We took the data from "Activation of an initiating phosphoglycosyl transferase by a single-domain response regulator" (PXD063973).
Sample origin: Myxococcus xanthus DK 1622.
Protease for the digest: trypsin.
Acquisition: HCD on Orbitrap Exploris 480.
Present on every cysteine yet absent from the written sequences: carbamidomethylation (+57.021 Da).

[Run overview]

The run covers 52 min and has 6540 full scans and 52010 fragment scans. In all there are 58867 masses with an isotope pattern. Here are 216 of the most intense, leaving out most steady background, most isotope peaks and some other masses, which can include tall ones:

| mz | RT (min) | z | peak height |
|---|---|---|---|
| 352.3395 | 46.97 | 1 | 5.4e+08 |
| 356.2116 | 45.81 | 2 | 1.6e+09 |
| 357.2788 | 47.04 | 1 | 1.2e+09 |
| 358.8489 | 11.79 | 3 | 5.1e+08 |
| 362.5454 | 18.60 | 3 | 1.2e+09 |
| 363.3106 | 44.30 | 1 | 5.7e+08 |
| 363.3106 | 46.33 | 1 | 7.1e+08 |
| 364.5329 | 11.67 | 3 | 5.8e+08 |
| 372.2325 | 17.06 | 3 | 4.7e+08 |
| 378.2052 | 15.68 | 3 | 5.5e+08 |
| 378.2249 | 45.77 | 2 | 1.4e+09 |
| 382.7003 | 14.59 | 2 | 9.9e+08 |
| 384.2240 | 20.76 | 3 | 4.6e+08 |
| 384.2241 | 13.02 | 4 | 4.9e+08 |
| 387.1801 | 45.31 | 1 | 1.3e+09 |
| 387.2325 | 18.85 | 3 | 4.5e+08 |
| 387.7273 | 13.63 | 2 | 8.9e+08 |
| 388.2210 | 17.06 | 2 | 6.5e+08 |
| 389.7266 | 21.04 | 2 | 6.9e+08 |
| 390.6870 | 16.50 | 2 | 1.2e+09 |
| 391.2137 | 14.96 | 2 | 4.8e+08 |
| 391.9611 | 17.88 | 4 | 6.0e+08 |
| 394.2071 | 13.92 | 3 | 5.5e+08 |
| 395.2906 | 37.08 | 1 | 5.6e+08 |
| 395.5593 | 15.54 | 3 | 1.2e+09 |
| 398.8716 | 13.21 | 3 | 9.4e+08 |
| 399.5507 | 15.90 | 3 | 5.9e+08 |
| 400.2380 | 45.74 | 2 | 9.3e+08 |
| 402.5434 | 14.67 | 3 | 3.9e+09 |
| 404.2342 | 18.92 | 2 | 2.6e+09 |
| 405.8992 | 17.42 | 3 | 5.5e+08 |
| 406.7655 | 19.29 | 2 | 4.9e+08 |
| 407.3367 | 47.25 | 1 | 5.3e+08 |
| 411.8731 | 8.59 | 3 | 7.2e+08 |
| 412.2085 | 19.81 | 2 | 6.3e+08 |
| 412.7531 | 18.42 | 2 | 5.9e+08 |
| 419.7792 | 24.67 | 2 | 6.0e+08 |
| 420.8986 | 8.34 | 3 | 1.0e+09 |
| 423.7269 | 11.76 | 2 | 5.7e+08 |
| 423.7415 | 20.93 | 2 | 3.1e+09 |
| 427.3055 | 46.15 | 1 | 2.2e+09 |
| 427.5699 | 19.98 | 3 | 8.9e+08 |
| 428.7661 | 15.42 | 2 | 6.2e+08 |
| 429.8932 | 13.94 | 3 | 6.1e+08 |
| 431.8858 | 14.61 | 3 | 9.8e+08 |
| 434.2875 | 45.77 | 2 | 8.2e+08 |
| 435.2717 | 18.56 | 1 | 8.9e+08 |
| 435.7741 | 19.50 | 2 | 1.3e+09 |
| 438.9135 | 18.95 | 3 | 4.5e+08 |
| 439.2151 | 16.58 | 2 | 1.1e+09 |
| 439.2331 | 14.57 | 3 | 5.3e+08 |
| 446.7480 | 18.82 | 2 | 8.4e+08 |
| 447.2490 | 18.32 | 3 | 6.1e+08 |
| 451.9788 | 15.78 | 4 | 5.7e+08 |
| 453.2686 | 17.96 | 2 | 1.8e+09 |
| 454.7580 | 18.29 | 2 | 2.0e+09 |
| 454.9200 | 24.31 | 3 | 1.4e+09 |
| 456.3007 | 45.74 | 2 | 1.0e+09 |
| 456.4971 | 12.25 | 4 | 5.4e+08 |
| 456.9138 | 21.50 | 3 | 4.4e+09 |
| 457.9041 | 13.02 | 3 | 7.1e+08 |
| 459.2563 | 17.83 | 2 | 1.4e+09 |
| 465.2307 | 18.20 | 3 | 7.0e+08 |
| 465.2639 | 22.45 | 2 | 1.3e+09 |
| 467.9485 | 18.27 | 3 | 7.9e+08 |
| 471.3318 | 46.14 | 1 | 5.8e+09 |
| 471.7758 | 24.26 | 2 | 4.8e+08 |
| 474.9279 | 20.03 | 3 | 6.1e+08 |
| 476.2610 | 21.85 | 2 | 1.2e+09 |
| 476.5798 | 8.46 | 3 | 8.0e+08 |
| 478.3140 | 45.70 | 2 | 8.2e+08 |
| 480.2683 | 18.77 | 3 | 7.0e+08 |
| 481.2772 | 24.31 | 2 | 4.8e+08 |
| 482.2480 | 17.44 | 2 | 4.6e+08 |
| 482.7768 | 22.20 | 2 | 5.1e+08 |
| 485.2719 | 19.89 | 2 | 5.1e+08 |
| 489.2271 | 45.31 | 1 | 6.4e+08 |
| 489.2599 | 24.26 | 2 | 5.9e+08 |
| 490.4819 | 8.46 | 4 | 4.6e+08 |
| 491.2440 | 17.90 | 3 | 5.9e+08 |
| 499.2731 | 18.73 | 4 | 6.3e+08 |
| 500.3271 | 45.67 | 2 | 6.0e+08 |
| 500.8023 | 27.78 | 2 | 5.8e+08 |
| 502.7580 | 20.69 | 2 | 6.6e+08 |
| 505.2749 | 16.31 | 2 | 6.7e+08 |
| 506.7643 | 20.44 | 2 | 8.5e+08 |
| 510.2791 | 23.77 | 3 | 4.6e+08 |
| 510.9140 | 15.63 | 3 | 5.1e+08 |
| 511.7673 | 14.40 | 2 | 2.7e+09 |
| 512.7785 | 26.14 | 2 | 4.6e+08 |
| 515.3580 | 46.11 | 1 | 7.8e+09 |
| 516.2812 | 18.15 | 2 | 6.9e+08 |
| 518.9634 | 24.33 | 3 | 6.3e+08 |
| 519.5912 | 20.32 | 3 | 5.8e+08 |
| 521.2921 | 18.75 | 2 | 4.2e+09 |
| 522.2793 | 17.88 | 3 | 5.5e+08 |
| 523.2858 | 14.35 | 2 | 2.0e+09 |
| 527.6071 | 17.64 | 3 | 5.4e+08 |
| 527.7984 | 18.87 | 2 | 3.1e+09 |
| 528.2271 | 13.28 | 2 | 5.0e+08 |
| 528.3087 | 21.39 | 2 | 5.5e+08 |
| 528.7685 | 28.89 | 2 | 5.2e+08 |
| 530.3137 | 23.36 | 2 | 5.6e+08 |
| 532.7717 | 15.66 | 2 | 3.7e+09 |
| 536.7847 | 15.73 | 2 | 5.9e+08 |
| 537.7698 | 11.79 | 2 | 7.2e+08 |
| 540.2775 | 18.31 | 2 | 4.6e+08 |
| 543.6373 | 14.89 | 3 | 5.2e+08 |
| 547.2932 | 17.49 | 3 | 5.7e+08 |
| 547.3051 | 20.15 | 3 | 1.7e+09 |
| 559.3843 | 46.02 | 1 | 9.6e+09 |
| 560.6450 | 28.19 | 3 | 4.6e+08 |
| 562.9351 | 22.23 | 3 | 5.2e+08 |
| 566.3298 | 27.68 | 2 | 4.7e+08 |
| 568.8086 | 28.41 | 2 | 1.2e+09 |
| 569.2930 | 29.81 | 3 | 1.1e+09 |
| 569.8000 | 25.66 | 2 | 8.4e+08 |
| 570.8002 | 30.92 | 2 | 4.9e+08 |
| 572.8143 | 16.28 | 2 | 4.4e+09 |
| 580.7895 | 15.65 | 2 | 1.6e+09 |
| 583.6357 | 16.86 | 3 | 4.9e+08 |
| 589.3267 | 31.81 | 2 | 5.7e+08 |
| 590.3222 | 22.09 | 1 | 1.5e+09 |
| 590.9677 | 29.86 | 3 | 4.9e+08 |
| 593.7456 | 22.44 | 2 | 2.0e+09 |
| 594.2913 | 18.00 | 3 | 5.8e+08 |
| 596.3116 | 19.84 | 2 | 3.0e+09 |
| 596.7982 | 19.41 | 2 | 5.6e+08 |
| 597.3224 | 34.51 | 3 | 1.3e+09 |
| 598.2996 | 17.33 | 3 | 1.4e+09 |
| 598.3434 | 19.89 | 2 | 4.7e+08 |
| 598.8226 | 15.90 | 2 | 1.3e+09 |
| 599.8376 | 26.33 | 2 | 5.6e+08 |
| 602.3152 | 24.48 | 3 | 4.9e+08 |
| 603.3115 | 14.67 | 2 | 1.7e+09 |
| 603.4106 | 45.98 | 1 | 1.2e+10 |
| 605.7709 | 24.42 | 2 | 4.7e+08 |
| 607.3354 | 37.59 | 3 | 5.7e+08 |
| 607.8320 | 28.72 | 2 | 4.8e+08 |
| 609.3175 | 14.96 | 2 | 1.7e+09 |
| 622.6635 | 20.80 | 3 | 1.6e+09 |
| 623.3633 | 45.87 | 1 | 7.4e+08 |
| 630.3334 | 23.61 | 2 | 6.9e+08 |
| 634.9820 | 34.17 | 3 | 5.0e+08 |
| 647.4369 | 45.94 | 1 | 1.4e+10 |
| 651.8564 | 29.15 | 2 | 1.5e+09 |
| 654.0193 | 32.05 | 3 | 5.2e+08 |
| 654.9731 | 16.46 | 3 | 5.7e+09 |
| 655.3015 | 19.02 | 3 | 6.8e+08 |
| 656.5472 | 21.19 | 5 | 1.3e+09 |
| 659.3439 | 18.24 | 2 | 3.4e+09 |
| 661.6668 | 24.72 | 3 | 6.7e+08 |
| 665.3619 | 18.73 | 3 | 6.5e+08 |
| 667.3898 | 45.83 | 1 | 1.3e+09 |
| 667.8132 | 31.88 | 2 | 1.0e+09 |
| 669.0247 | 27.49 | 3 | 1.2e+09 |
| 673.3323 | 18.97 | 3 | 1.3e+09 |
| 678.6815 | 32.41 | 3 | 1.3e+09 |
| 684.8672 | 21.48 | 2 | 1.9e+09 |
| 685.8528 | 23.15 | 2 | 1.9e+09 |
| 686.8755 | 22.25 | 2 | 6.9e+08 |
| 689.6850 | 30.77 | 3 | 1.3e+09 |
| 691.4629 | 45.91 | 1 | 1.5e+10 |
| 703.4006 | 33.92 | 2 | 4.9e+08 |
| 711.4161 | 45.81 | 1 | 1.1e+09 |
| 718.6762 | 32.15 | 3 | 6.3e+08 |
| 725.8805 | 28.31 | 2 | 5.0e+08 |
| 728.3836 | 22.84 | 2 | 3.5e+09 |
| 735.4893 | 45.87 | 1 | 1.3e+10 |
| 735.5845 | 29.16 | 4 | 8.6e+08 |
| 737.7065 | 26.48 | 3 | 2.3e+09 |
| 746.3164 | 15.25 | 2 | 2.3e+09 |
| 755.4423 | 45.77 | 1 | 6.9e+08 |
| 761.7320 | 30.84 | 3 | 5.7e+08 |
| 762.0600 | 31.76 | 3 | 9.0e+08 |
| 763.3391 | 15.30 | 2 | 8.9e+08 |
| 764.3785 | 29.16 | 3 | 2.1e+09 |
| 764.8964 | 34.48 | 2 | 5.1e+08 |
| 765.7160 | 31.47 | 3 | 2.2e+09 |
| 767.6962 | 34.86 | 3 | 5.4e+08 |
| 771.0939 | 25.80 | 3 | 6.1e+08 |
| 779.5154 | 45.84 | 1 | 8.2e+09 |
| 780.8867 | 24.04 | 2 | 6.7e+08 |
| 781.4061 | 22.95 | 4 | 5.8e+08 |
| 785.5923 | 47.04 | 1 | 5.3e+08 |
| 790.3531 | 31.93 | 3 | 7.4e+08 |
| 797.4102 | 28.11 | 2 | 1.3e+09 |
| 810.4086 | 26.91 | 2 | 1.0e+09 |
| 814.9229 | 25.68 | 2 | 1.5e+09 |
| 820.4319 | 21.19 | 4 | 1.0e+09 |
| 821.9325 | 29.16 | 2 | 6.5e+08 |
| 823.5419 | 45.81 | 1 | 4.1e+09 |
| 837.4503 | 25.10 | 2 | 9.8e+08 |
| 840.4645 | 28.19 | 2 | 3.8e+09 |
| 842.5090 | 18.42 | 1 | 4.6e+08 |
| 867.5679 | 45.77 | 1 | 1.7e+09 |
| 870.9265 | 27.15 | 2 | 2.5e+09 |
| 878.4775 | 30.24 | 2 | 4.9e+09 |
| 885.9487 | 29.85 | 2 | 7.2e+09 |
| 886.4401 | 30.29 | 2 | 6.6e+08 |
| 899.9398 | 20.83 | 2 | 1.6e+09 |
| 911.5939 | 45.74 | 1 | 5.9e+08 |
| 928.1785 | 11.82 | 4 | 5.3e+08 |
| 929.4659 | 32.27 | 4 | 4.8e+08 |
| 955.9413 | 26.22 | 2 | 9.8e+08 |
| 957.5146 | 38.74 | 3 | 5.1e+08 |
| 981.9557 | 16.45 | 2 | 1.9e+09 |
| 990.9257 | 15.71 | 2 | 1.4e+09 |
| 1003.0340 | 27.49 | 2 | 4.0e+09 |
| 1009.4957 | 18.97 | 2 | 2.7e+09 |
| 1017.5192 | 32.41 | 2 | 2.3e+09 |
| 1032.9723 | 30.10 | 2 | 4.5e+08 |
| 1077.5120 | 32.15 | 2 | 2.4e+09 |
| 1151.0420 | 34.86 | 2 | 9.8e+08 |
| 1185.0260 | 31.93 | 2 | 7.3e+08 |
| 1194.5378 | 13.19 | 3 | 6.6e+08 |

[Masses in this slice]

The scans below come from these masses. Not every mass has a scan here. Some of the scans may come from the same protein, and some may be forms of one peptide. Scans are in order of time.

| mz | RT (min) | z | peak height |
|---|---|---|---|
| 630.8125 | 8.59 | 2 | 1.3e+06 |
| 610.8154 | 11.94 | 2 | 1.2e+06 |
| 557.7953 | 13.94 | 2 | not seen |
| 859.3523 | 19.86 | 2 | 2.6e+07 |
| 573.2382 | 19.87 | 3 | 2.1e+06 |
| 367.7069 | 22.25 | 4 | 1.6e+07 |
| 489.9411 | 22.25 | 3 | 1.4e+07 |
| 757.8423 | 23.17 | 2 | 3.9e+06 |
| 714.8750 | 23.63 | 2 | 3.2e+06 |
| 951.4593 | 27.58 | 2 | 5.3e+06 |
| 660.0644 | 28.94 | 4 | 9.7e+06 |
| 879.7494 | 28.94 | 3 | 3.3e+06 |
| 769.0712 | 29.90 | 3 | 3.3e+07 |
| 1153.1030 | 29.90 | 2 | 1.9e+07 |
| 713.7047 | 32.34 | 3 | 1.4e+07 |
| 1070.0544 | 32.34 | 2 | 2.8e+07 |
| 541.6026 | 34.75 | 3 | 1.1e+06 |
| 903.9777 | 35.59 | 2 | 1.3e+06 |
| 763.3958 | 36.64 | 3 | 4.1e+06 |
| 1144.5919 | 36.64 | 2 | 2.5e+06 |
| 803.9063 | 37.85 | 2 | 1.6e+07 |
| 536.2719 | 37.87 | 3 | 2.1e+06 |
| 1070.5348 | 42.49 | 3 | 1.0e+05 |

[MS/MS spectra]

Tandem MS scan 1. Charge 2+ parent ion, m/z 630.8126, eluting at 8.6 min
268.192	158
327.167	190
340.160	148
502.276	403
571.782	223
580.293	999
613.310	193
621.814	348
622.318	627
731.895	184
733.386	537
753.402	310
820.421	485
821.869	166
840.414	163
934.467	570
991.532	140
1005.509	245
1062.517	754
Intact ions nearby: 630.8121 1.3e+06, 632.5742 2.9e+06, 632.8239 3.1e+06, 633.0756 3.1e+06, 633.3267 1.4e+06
Putative peptide: TPGANSTPSSVSR
Probability: 99%
Ion assignments:
733.386: y7
820.421: y8
934.467: y9
1005.509: y10
1062.517: y11
580.293: y12++
327.167: b4
571.782: y12-NH3++
621.814: precursor-H2O++

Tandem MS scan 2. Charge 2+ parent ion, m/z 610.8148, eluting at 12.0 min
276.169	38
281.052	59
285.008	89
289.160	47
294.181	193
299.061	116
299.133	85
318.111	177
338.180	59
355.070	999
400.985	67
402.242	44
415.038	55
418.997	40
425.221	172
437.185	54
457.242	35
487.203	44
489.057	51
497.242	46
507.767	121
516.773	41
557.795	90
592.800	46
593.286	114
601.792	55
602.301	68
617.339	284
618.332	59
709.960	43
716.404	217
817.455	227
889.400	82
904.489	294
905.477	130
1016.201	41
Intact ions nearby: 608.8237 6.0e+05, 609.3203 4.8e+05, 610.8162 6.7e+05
Putative peptide: STQSTVSQLNR
Probability: 99%
Ion assignments:
289.160: y2
402.242: y3
617.339: y5
716.404: y6
817.455: y7
904.489: y8
516.773: y9++
507.767: y9-H2O++
299.133: b3-H2O
602.301: precursor-NH3++

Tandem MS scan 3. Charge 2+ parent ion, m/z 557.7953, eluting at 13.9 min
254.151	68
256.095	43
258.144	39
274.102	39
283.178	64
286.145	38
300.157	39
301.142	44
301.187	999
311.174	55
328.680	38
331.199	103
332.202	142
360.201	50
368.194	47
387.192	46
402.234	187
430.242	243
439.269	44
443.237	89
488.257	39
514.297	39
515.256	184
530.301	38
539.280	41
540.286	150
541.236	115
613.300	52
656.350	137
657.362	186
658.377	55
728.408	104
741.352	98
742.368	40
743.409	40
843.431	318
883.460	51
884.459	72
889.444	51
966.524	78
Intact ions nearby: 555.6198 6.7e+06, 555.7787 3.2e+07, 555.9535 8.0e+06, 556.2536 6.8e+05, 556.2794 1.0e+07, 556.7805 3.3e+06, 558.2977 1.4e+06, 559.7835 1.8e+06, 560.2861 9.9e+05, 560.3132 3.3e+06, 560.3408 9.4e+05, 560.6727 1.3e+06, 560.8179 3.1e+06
Putative peptide: ASIDAVQPGTR
Probability: 90%
Ion assignments:
430.242: y4
657.362: y6
728.408: y7
843.431: y8
387.192: b4
540.286: y5-H2O
254.151: b3-H2O
539.280: b6-H2O
300.157: internal IDA

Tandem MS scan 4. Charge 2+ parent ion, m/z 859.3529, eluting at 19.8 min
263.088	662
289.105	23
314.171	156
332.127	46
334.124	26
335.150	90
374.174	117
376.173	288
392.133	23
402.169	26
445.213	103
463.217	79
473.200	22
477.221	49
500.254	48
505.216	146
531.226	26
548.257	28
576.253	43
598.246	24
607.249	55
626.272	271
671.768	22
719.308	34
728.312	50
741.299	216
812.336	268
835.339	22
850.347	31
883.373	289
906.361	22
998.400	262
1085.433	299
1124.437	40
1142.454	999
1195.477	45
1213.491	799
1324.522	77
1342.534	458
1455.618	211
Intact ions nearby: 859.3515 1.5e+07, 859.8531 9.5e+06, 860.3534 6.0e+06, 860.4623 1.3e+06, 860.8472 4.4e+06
Putative peptide: MMLEAGSDAADYQCR
Probability: 99%
Ion assignments:
335.150: y2
626.272: y4
741.299: y5
812.336: y6
883.373: y7
998.400: y8
1085.433: y9
1142.454: y10
1213.491: y11
607.249: y11++
1342.534: y12
671.768: y12++
1455.618: y13
728.312: y13++
263.088: b2
376.173: b3
505.216: b4
576.253: b5
835.339: b8
1124.437: y10-H2O
1195.477: y11-H2O
598.246: y11-H2O++
1324.522: y12-H2O
719.308: y13-H2O++
477.221: a4
548.257: a5
850.347: precursor-H2O++
314.171: internal LEA
374.174: internal MLE
445.213: internal MLEA

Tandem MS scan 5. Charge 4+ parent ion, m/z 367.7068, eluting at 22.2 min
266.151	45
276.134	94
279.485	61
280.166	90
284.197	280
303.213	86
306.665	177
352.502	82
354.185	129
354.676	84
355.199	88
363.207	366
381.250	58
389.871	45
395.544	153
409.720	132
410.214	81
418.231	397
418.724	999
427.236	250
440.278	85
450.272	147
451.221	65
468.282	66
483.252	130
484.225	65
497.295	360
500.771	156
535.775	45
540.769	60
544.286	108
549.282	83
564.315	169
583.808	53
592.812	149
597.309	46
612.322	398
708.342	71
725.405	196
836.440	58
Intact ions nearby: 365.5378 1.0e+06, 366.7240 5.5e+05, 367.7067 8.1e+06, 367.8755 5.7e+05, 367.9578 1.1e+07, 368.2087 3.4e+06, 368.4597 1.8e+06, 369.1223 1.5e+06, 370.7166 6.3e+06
Putative peptide: VALPSFQLDGHRK
Probability: 99%
Ion assignments:
303.213: y2
440.278: y3
497.295: y4
612.322: y5
306.665: y5++
725.405: y6
363.207: y6++
427.236: y7++
500.771: y8++
544.286: y9++
592.812: y10++
395.544: y10+++
284.197: b3
381.250: b4
468.282: b5
836.440: y7-NH3
418.231: y7-H2O++
418.724: y7-NH3++
535.775: y9-NH3++
583.808: y10-H2O++
450.272: b5-H2O
276.134: internal FQ

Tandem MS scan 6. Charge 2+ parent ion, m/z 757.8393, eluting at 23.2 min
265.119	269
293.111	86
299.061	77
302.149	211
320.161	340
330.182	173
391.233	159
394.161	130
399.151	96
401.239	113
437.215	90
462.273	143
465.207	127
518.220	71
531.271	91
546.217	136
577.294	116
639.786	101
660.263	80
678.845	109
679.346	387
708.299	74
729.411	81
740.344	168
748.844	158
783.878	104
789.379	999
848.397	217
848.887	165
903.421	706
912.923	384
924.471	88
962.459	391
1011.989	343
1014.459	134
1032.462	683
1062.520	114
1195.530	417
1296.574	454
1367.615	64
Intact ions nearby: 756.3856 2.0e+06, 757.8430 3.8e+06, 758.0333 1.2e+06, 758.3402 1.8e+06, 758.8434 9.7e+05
Putative peptide: FATYENPDDAFPK
Probability: 90%
Ion assignments:
391.233: y3
462.273: y4
577.294: y5
789.379: y7
903.421: y8
1032.462: y9
1195.530: y10
1296.574: y11
1367.615: y12
320.161: b3
1014.459: y9-H2O
639.786: y11-H2O++
302.149: b3-H2O
465.207: b4-H2O
708.299: b6-H2O
748.844: precursor-H2O++
265.119: internal TY
394.161: internal TYE
399.151: internal PDDA
546.217: internal PDDAF

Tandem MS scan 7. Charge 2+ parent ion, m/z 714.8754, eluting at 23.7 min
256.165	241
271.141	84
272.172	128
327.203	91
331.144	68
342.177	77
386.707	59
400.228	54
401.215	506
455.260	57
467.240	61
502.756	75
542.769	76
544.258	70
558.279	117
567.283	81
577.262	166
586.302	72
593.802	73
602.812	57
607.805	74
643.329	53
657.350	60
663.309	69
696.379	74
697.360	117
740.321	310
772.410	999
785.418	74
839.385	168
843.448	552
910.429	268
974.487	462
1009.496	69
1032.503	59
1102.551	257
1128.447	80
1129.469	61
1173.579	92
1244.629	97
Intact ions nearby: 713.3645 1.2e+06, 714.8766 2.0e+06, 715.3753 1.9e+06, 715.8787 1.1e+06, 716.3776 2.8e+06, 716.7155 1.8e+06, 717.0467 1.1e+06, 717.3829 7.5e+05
Putative peptide: ALAAQMAPFQQPR
Probability: 99%
Ion assignments:
272.172: y2
400.228: y3
772.410: y6
386.707: y6++
843.448: y7
974.487: y8
1102.551: y9
1173.579: y10
1244.629: y11
256.165: b3
327.203: b4
455.260: b5
586.302: b6
271.141: internal AAQ
331.144: internal AQM

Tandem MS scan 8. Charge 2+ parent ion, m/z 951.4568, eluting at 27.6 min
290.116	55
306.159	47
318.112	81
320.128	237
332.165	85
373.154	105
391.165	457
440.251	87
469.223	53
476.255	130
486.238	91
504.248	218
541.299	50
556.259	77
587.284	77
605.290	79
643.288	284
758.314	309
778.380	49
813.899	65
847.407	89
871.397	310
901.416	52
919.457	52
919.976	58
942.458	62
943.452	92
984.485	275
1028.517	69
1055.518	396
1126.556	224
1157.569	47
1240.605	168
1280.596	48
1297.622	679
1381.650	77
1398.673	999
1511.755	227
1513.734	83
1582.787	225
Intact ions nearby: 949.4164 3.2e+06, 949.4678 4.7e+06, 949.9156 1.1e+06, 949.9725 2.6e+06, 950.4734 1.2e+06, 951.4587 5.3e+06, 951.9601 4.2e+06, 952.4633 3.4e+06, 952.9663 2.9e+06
Putative peptide: TAM(ox)ALTGNAALLDSSYMR
Probability: 99%
Ion assignments:
306.159: y2
469.223: y3
556.259: y4
643.288: y5
758.314: y6
871.397: y7
984.485: y8
1055.518: y9
1126.556: y10
1240.605: y11
1297.622: y12
1398.673: y13
1511.755: y14
1582.787: y15
320.128: b3
391.165: b4
504.248: b5
605.290: b6
1280.596: y12-NH3
1381.650: y13-NH3
373.154: b4-H2O
440.251: b5-CH4SO
486.238: b5-H2O
541.299: b6-CH4SO
587.284: b6-H2O
901.416: b10-NH3
476.255: a5
919.457: precursor-CH4SO++
942.458: precursor-H2O++
290.116: internal AM(ox)A
332.165: internal M(ox)AL

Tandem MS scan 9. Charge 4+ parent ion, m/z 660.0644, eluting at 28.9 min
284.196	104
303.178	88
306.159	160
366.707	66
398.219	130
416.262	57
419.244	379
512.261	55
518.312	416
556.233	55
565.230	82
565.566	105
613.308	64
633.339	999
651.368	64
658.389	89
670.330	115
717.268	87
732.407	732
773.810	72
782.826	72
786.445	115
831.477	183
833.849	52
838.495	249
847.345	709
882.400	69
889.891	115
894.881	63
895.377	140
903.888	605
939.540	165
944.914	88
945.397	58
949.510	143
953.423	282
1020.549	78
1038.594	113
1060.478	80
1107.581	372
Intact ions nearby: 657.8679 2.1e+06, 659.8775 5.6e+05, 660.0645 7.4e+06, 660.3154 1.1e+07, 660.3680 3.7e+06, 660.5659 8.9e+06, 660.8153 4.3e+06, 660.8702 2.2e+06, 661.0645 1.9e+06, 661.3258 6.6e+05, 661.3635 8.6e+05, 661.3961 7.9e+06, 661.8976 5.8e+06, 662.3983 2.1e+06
Putative peptide: IFHNTGPDNDSDHNELVVDVLMR
Probability: 99%
Ion assignments:
306.159: y2
419.244: y3
518.312: y4
633.339: y5
732.407: y6
366.707: y6++
831.477: y7
398.219: b3
512.261: b4
613.308: b5
670.330: b6
782.826: b14++
847.345: b15++
565.230: b15+++
903.888: b16++
953.423: b17++
1060.478: b19++
894.881: b16-H2O++
895.377: b16-NH3++
944.914: b17-NH3++
565.566: b15+++ iso1
Likely also present: VLSAYQELLAGR/2 at m/z 660.37, with y3 303.178, y4 416.262, y6 658.389, y7 786.445, y8 949.510, y9 1020.549, y10 1107.581

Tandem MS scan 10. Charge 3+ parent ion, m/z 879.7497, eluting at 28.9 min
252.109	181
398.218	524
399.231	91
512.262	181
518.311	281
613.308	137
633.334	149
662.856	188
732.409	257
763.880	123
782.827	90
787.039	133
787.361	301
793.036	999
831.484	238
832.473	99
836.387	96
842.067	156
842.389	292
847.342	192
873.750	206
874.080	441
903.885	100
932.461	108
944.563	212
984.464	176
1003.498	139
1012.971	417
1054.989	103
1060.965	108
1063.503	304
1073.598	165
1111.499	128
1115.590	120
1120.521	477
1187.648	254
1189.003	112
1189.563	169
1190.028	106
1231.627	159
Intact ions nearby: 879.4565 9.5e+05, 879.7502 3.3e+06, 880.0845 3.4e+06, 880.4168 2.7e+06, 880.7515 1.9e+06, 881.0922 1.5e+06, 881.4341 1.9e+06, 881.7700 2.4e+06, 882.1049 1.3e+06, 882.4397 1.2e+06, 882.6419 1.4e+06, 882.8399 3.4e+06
The same neutral mass as scan 9, at another charge and at about the same time. The peaks in common include scan 9's b5, b14++, b15++, b16++, y4, y5, y6 and y7.
Putative peptide: IFHNTGPDNDSDHNELVVDVLMR
Probability: 99%
Ion assignments:
518.311: y4
633.334: y5
732.409: y6
831.484: y7
944.563: y8
1073.598: y9
1187.648: y10
662.856: y11++
763.880: y13++
984.464: y17++
1012.971: y18++
1063.503: y19++
1120.521: y20++
793.036: y21+++
398.218: b3
512.262: b4
613.308: b5
1111.499: b10
782.827: b14++
847.342: b15++
903.885: b16++
1054.989: y19-NH3++
873.750: precursor-H2O+++
874.080: precursor-NH3+++
252.109: internal HN

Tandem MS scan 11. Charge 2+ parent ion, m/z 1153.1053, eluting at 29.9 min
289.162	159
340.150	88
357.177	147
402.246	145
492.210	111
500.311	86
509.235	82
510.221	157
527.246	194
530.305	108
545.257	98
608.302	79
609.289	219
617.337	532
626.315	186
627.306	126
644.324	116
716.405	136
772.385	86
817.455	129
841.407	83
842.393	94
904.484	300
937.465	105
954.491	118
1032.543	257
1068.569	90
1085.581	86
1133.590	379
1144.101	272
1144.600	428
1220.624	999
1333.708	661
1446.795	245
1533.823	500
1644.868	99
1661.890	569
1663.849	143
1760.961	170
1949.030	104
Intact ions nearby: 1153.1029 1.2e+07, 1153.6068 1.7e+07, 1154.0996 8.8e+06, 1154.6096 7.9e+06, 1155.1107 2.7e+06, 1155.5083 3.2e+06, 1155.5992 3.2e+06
Compared with scan 2, this peptide measures about 1084.58 Da heavier. The peaks in common include that scan's y2, y3, y5, y6, y7 and y8.
Putative peptide: QVESTVQSLLSTQSTVSQLNR
Probability: 99%
Ion assignments:
289.162: y2
402.246: y3
530.305: y4
617.337: y5
716.405: y6
817.455: y7
904.484: y8
1032.543: y9
1133.590: y10
1220.624: y11
1333.708: y12
1446.795: y13
1533.823: y14
1661.890: y15
1760.961: y16
1949.030: y18
357.177: b3
545.257: b5
644.324: b6
772.385: b7
1085.581: b10
1644.868: y15-NH3
340.150: b3-NH3
527.246: b5-H2O
626.315: b6-H2O
841.407: b8-H2O
842.393: b8-NH3
954.491: b9-H2O
1144.101: precursor-H2O++
1144.600: precursor-NH3++

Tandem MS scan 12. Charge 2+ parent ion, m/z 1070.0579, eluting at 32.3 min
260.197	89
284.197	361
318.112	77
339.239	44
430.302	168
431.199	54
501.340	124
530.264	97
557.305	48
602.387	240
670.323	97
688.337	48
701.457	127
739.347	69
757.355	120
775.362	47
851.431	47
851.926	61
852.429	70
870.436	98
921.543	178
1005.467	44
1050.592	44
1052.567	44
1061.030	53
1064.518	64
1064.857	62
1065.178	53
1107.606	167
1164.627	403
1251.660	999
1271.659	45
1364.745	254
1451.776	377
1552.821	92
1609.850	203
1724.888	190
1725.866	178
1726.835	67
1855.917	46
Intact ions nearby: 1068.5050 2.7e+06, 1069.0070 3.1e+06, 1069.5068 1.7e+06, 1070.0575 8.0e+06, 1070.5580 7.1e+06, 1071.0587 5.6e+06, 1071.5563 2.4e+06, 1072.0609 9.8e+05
Putative peptide: VLAMDGTSISGGEGYVTAGLLK
Probability: 99%
Ion assignments:
260.197: y2
430.302: y4
501.340: y5
602.387: y6
701.457: y7
921.543: y9
1050.592: y10
1107.606: y11
1164.627: y12
1251.660: y13
1364.745: y14
1451.776: y15
1552.821: y16
1609.850: y17
1855.917: y19
284.197: b3
530.264: b5
688.337: b7
775.362: b8
670.323: b7-H2O
757.355: b8-H2O
870.436: b9-H2O
318.112: internal AMD
431.199: internal LAMD

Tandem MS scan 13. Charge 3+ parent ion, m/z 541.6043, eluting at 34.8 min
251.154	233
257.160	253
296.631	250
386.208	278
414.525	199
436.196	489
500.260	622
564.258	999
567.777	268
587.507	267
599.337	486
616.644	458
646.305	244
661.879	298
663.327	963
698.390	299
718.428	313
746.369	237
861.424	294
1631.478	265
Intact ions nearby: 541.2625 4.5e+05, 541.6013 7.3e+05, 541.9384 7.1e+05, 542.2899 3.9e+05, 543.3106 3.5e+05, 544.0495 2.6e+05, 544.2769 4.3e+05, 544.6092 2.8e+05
Putative peptide: ILDFWGEVVQM(ox)NR
Probability: 90%
Ion assignments:
436.196: y3
564.258: y4
663.327: y5
567.777: y9++
861.424: b7
500.260: y4-CH4SO
646.305: y5-NH3
746.369: y12-H2O++

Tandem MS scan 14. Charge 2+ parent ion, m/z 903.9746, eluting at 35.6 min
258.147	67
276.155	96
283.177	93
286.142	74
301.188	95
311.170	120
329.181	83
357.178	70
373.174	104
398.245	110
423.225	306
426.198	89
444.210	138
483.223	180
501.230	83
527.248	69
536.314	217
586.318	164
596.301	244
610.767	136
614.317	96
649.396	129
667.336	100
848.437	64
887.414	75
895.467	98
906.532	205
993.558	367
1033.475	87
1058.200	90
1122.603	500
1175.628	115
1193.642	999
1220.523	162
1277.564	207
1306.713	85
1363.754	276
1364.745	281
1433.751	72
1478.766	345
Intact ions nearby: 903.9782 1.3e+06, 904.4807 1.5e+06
Putative peptide: AGSLDGLAESGTVLLFEK
Probability: 99%
Ion assignments:
276.155: y2
423.225: y3
536.314: y4
649.396: y5
906.532: y8
993.558: y9
1122.603: y10
1193.642: y11
1306.713: y12
1363.754: y13
1478.766: y14
329.181: b4
444.210: b5
501.230: b6
614.317: b7
258.147: y2-H2O
1175.628: y11-H2O
311.170: b4-H2O
426.198: b5-H2O
483.223: b6-H2O
596.301: b7-H2O
667.336: b8-H2O
301.188: a4
586.318: a7
895.467: precursor-NH3++
286.142: internal LDG
357.178: internal DGLA
373.174: internal GSLD

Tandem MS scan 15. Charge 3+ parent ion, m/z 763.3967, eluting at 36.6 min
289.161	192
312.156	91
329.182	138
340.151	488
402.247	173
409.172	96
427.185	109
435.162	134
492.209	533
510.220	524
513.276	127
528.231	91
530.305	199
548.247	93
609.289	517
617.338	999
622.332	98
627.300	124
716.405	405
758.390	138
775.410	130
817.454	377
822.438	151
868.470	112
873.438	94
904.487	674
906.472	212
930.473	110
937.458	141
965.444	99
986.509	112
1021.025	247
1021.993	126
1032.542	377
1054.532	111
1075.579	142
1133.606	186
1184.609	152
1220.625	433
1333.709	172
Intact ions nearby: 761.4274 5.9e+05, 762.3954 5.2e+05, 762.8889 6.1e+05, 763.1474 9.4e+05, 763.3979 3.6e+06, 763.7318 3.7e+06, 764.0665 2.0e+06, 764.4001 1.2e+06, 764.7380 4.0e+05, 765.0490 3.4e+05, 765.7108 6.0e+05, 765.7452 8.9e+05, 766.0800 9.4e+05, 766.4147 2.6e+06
Against scan 11, this peptide measures about 17.03 Da lighter. Shared peaks include that scan's y4, y5, y6, y7, y8, y9, y11 and y12. Moved by the same mass: scan 11's b3 to 340.151, b5 to 528.231, b6 to 627.300.
Putative peptide: (pyro)-QVESTVQSLLSTQSTVSQLNR
Probability: 99%
Ion assignments:
289.161: y2
402.247: y3
530.305: y4
617.338: y5
716.405: y6
817.454: y7
904.487: y8
1032.542: y9
1220.625: y11
1333.709: y12
340.151: b3
427.185: b4
528.231: b5
627.300: b6
513.276: y4-NH3
822.438: y15-H2O++
409.172: b4-H2O
510.220: b5-H2O
609.289: b6-H2O
937.458: b9-H2O
312.156: a3
329.182: internal TVQ

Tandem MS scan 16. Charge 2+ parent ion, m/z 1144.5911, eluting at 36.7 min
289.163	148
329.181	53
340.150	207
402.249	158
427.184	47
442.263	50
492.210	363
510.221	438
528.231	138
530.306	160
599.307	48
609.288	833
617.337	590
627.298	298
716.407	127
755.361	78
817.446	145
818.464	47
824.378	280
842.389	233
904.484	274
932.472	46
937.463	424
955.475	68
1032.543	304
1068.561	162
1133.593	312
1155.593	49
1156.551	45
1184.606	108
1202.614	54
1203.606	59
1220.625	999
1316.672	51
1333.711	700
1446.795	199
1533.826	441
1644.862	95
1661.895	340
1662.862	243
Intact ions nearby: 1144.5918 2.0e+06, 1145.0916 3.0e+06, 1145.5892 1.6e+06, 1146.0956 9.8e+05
The same neutral mass as scan 15, at another charge and at about the same time. The peaks in common include scan 15's y3, y4, y5, y6, y8, y9, y11 and y12.
Putative peptide: (pyro)-QVESTVQSLLSTQSTVSQLNR
Probability: 99%
Ion assignments:
289.163: y2
402.249: y3
530.306: y4
617.337: y5
716.407: y6
904.484: y8
1032.543: y9
1133.593: y10
1220.625: y11
1333.711: y12
1446.795: y13
1533.826: y14
1661.895: y15
340.150: b3
427.184: b4
528.231: b5
627.298: b6
755.361: b7
842.389: b8
955.475: b9
1068.561: b10
1155.593: b11
1202.614: y11-H2O
1203.606: y11-NH3
1316.672: y12-NH3
1644.862: y15-NH3
510.221: b5-H2O
609.288: b6-H2O
824.378: b8-H2O
937.463: b9-H2O
599.307: a6
329.181: internal TVQ

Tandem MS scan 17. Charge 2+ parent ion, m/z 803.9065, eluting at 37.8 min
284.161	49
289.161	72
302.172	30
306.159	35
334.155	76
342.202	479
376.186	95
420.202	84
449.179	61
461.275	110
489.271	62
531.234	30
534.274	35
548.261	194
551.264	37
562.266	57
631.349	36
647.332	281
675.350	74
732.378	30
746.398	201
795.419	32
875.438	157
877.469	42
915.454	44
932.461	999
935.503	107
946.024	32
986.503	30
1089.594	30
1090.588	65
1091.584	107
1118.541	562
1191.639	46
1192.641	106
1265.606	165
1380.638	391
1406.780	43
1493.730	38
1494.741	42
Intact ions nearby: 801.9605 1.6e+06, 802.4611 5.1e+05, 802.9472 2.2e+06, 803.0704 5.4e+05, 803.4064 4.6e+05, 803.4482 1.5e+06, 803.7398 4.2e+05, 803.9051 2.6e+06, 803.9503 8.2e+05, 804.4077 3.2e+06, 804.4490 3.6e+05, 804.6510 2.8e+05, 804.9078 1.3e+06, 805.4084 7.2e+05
Against scan 13, this peptide measures about 15.99 Da lighter. Shifted by that mass: scan 13's y3 to 420.202, y4 to 548.261, y5 to 647.332.
Putative peptide: ILDFWGEVVQMNR
Probability: 99%
Ion assignments:
289.161: y2
420.202: y3
548.261: y4
647.332: y5
746.398: y6
875.438: y7
932.461: y8
1118.541: y9
1265.606: y10
1380.638: y11
1493.730: y12
342.202: b3
489.271: b4
675.350: b5
732.378: b6
531.234: y4-NH3
551.264: y9-NH3++
461.275: a4
306.159: internal FW-CO
334.155: internal FW
376.186: internal LDF
449.179: internal DFW
562.266: internal LDFW
1494.741: y12 iso1

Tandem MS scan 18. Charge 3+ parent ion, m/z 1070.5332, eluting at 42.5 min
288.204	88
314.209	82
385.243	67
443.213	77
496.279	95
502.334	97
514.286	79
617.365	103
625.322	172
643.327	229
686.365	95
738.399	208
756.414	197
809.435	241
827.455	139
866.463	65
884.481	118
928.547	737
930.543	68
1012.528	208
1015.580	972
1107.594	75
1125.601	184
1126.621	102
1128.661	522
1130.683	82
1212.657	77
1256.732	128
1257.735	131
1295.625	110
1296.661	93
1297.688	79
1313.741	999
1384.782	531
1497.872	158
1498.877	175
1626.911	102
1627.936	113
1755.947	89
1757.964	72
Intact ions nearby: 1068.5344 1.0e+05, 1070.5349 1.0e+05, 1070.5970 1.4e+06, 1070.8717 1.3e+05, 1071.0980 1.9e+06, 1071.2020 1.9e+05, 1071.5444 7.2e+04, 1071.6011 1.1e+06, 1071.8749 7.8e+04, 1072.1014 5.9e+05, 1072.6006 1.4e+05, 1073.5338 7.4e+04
Putative peptide: not identified
A peptide near this m/z would explain some peaks: TVLAEELAGQLSPLTDTLLR/2 at m/z 1070.59, with y2 288.204, b3 314.209, b4 385.243, y4 502.334, b5 514.286, y5 617.365, b6 643.327, b7 756.414, b8 827.455, y8 928.547, b10 1012.528, y9 1015.580, y10 1128.661, y12 1313.741, y13 1384.782, y14 1497.872, y15 1626.911, y16 1755.947

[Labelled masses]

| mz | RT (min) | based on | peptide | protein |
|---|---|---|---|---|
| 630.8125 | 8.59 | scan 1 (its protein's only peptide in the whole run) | TPGANSTPSSVSR | Oxidoreductase, short-chain dehydrogenase/reductase family (Q1DC51) (rests on one peptide) |
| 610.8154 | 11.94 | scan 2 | STQSTVSQLNR | Patatin-like phospholipase family protein (Q1D4F3) |
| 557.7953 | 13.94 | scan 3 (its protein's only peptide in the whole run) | ASIDAVQPGTR | redG (rests on one peptide) |
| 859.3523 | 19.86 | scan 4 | MMLEAGSDAADYQCR | Patatin-like phospholipase family protein (Q1D4F3) |
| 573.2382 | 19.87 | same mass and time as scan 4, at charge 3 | MMLEAGSDAADYQCR | Patatin-like phospholipase family protein (Q1D4F3) |
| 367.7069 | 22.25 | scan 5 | VALPSFQLDGHRK | Patatin-like phospholipase family protein (Q1D4F3) |
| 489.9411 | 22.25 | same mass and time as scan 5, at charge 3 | VALPSFQLDGHRK | Patatin-like phospholipase family protein (Q1D4F3) |
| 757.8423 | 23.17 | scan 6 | FATYENPDDAFPK | Patatin-like phospholipase family protein (Q1D4F3) |
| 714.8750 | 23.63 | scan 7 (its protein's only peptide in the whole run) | ALAAQMAPFQQPR | Glutathione S-transferase domain protein (Q1DG51) (rests on one peptide) |
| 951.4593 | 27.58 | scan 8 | TAM(ox)ALTGNAALLDSSYMR | Patatin-like phospholipase family protein (Q1D4F3) |
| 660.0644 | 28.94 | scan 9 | IFHNTGPDNDSDHNELVVDVLMR | Patatin-like phospholipase family protein (Q1D4F3) |
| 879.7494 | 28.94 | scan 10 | IFHNTGPDNDSDHNELVVDVLMR | Patatin-like phospholipase family protein (Q1D4F3) |
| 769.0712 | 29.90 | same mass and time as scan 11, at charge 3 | QVESTVQSLLSTQSTVSQLNR | Patatin-like phospholipase family protein (Q1D4F3) |
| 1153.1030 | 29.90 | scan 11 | QVESTVQSLLSTQSTVSQLNR | Patatin-like phospholipase family protein (Q1D4F3) |
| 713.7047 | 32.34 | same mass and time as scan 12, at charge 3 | VLAMDGTSISGGEGYVTAGLLK | Patatin-like phospholipase family protein (Q1D4F3) |
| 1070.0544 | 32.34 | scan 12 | VLAMDGTSISGGEGYVTAGLLK | Patatin-like phospholipase family protein (Q1D4F3) |
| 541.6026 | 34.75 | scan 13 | ILDFWGEVVQM(ox)NR | Patatin-like phospholipase family protein (Q1D4F3) |
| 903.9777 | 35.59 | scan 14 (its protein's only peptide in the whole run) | AGSLDGLAESGTVLLFEK | ABC3 transporter permease C-terminal domain-containing protein (Q1D9M5) (rests on one peptide) |
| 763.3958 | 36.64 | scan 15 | (pyro)-QVESTVQSLLSTQSTVSQLNR | Patatin-like phospholipase family protein (Q1D4F3) |
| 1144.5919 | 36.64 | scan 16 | (pyro)-QVESTVQSLLSTQSTVSQLNR | Patatin-like phospholipase family protein (Q1D4F3) |
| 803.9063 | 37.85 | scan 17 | ILDFWGEVVQMNR | Patatin-like phospholipase family protein (Q1D4F3) |
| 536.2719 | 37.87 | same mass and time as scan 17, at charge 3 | ILDFWGEVVQMNR | Patatin-like phospholipase family protein (Q1D4F3) |
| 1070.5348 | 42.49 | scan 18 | unassigned | - |

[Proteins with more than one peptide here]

- Scans 2, 4, 5, 6, 8, 9, 10, 11, 12, 13, 15, 16 and 17: 9 peptides of Patatin-like phospholipase family protein (MXAN_4295, Q1D4F3). These scans cover residues 5-26, 61-86, 94-111, 131-143, 152-174, 282-296 and 321-341 of its 359 residues.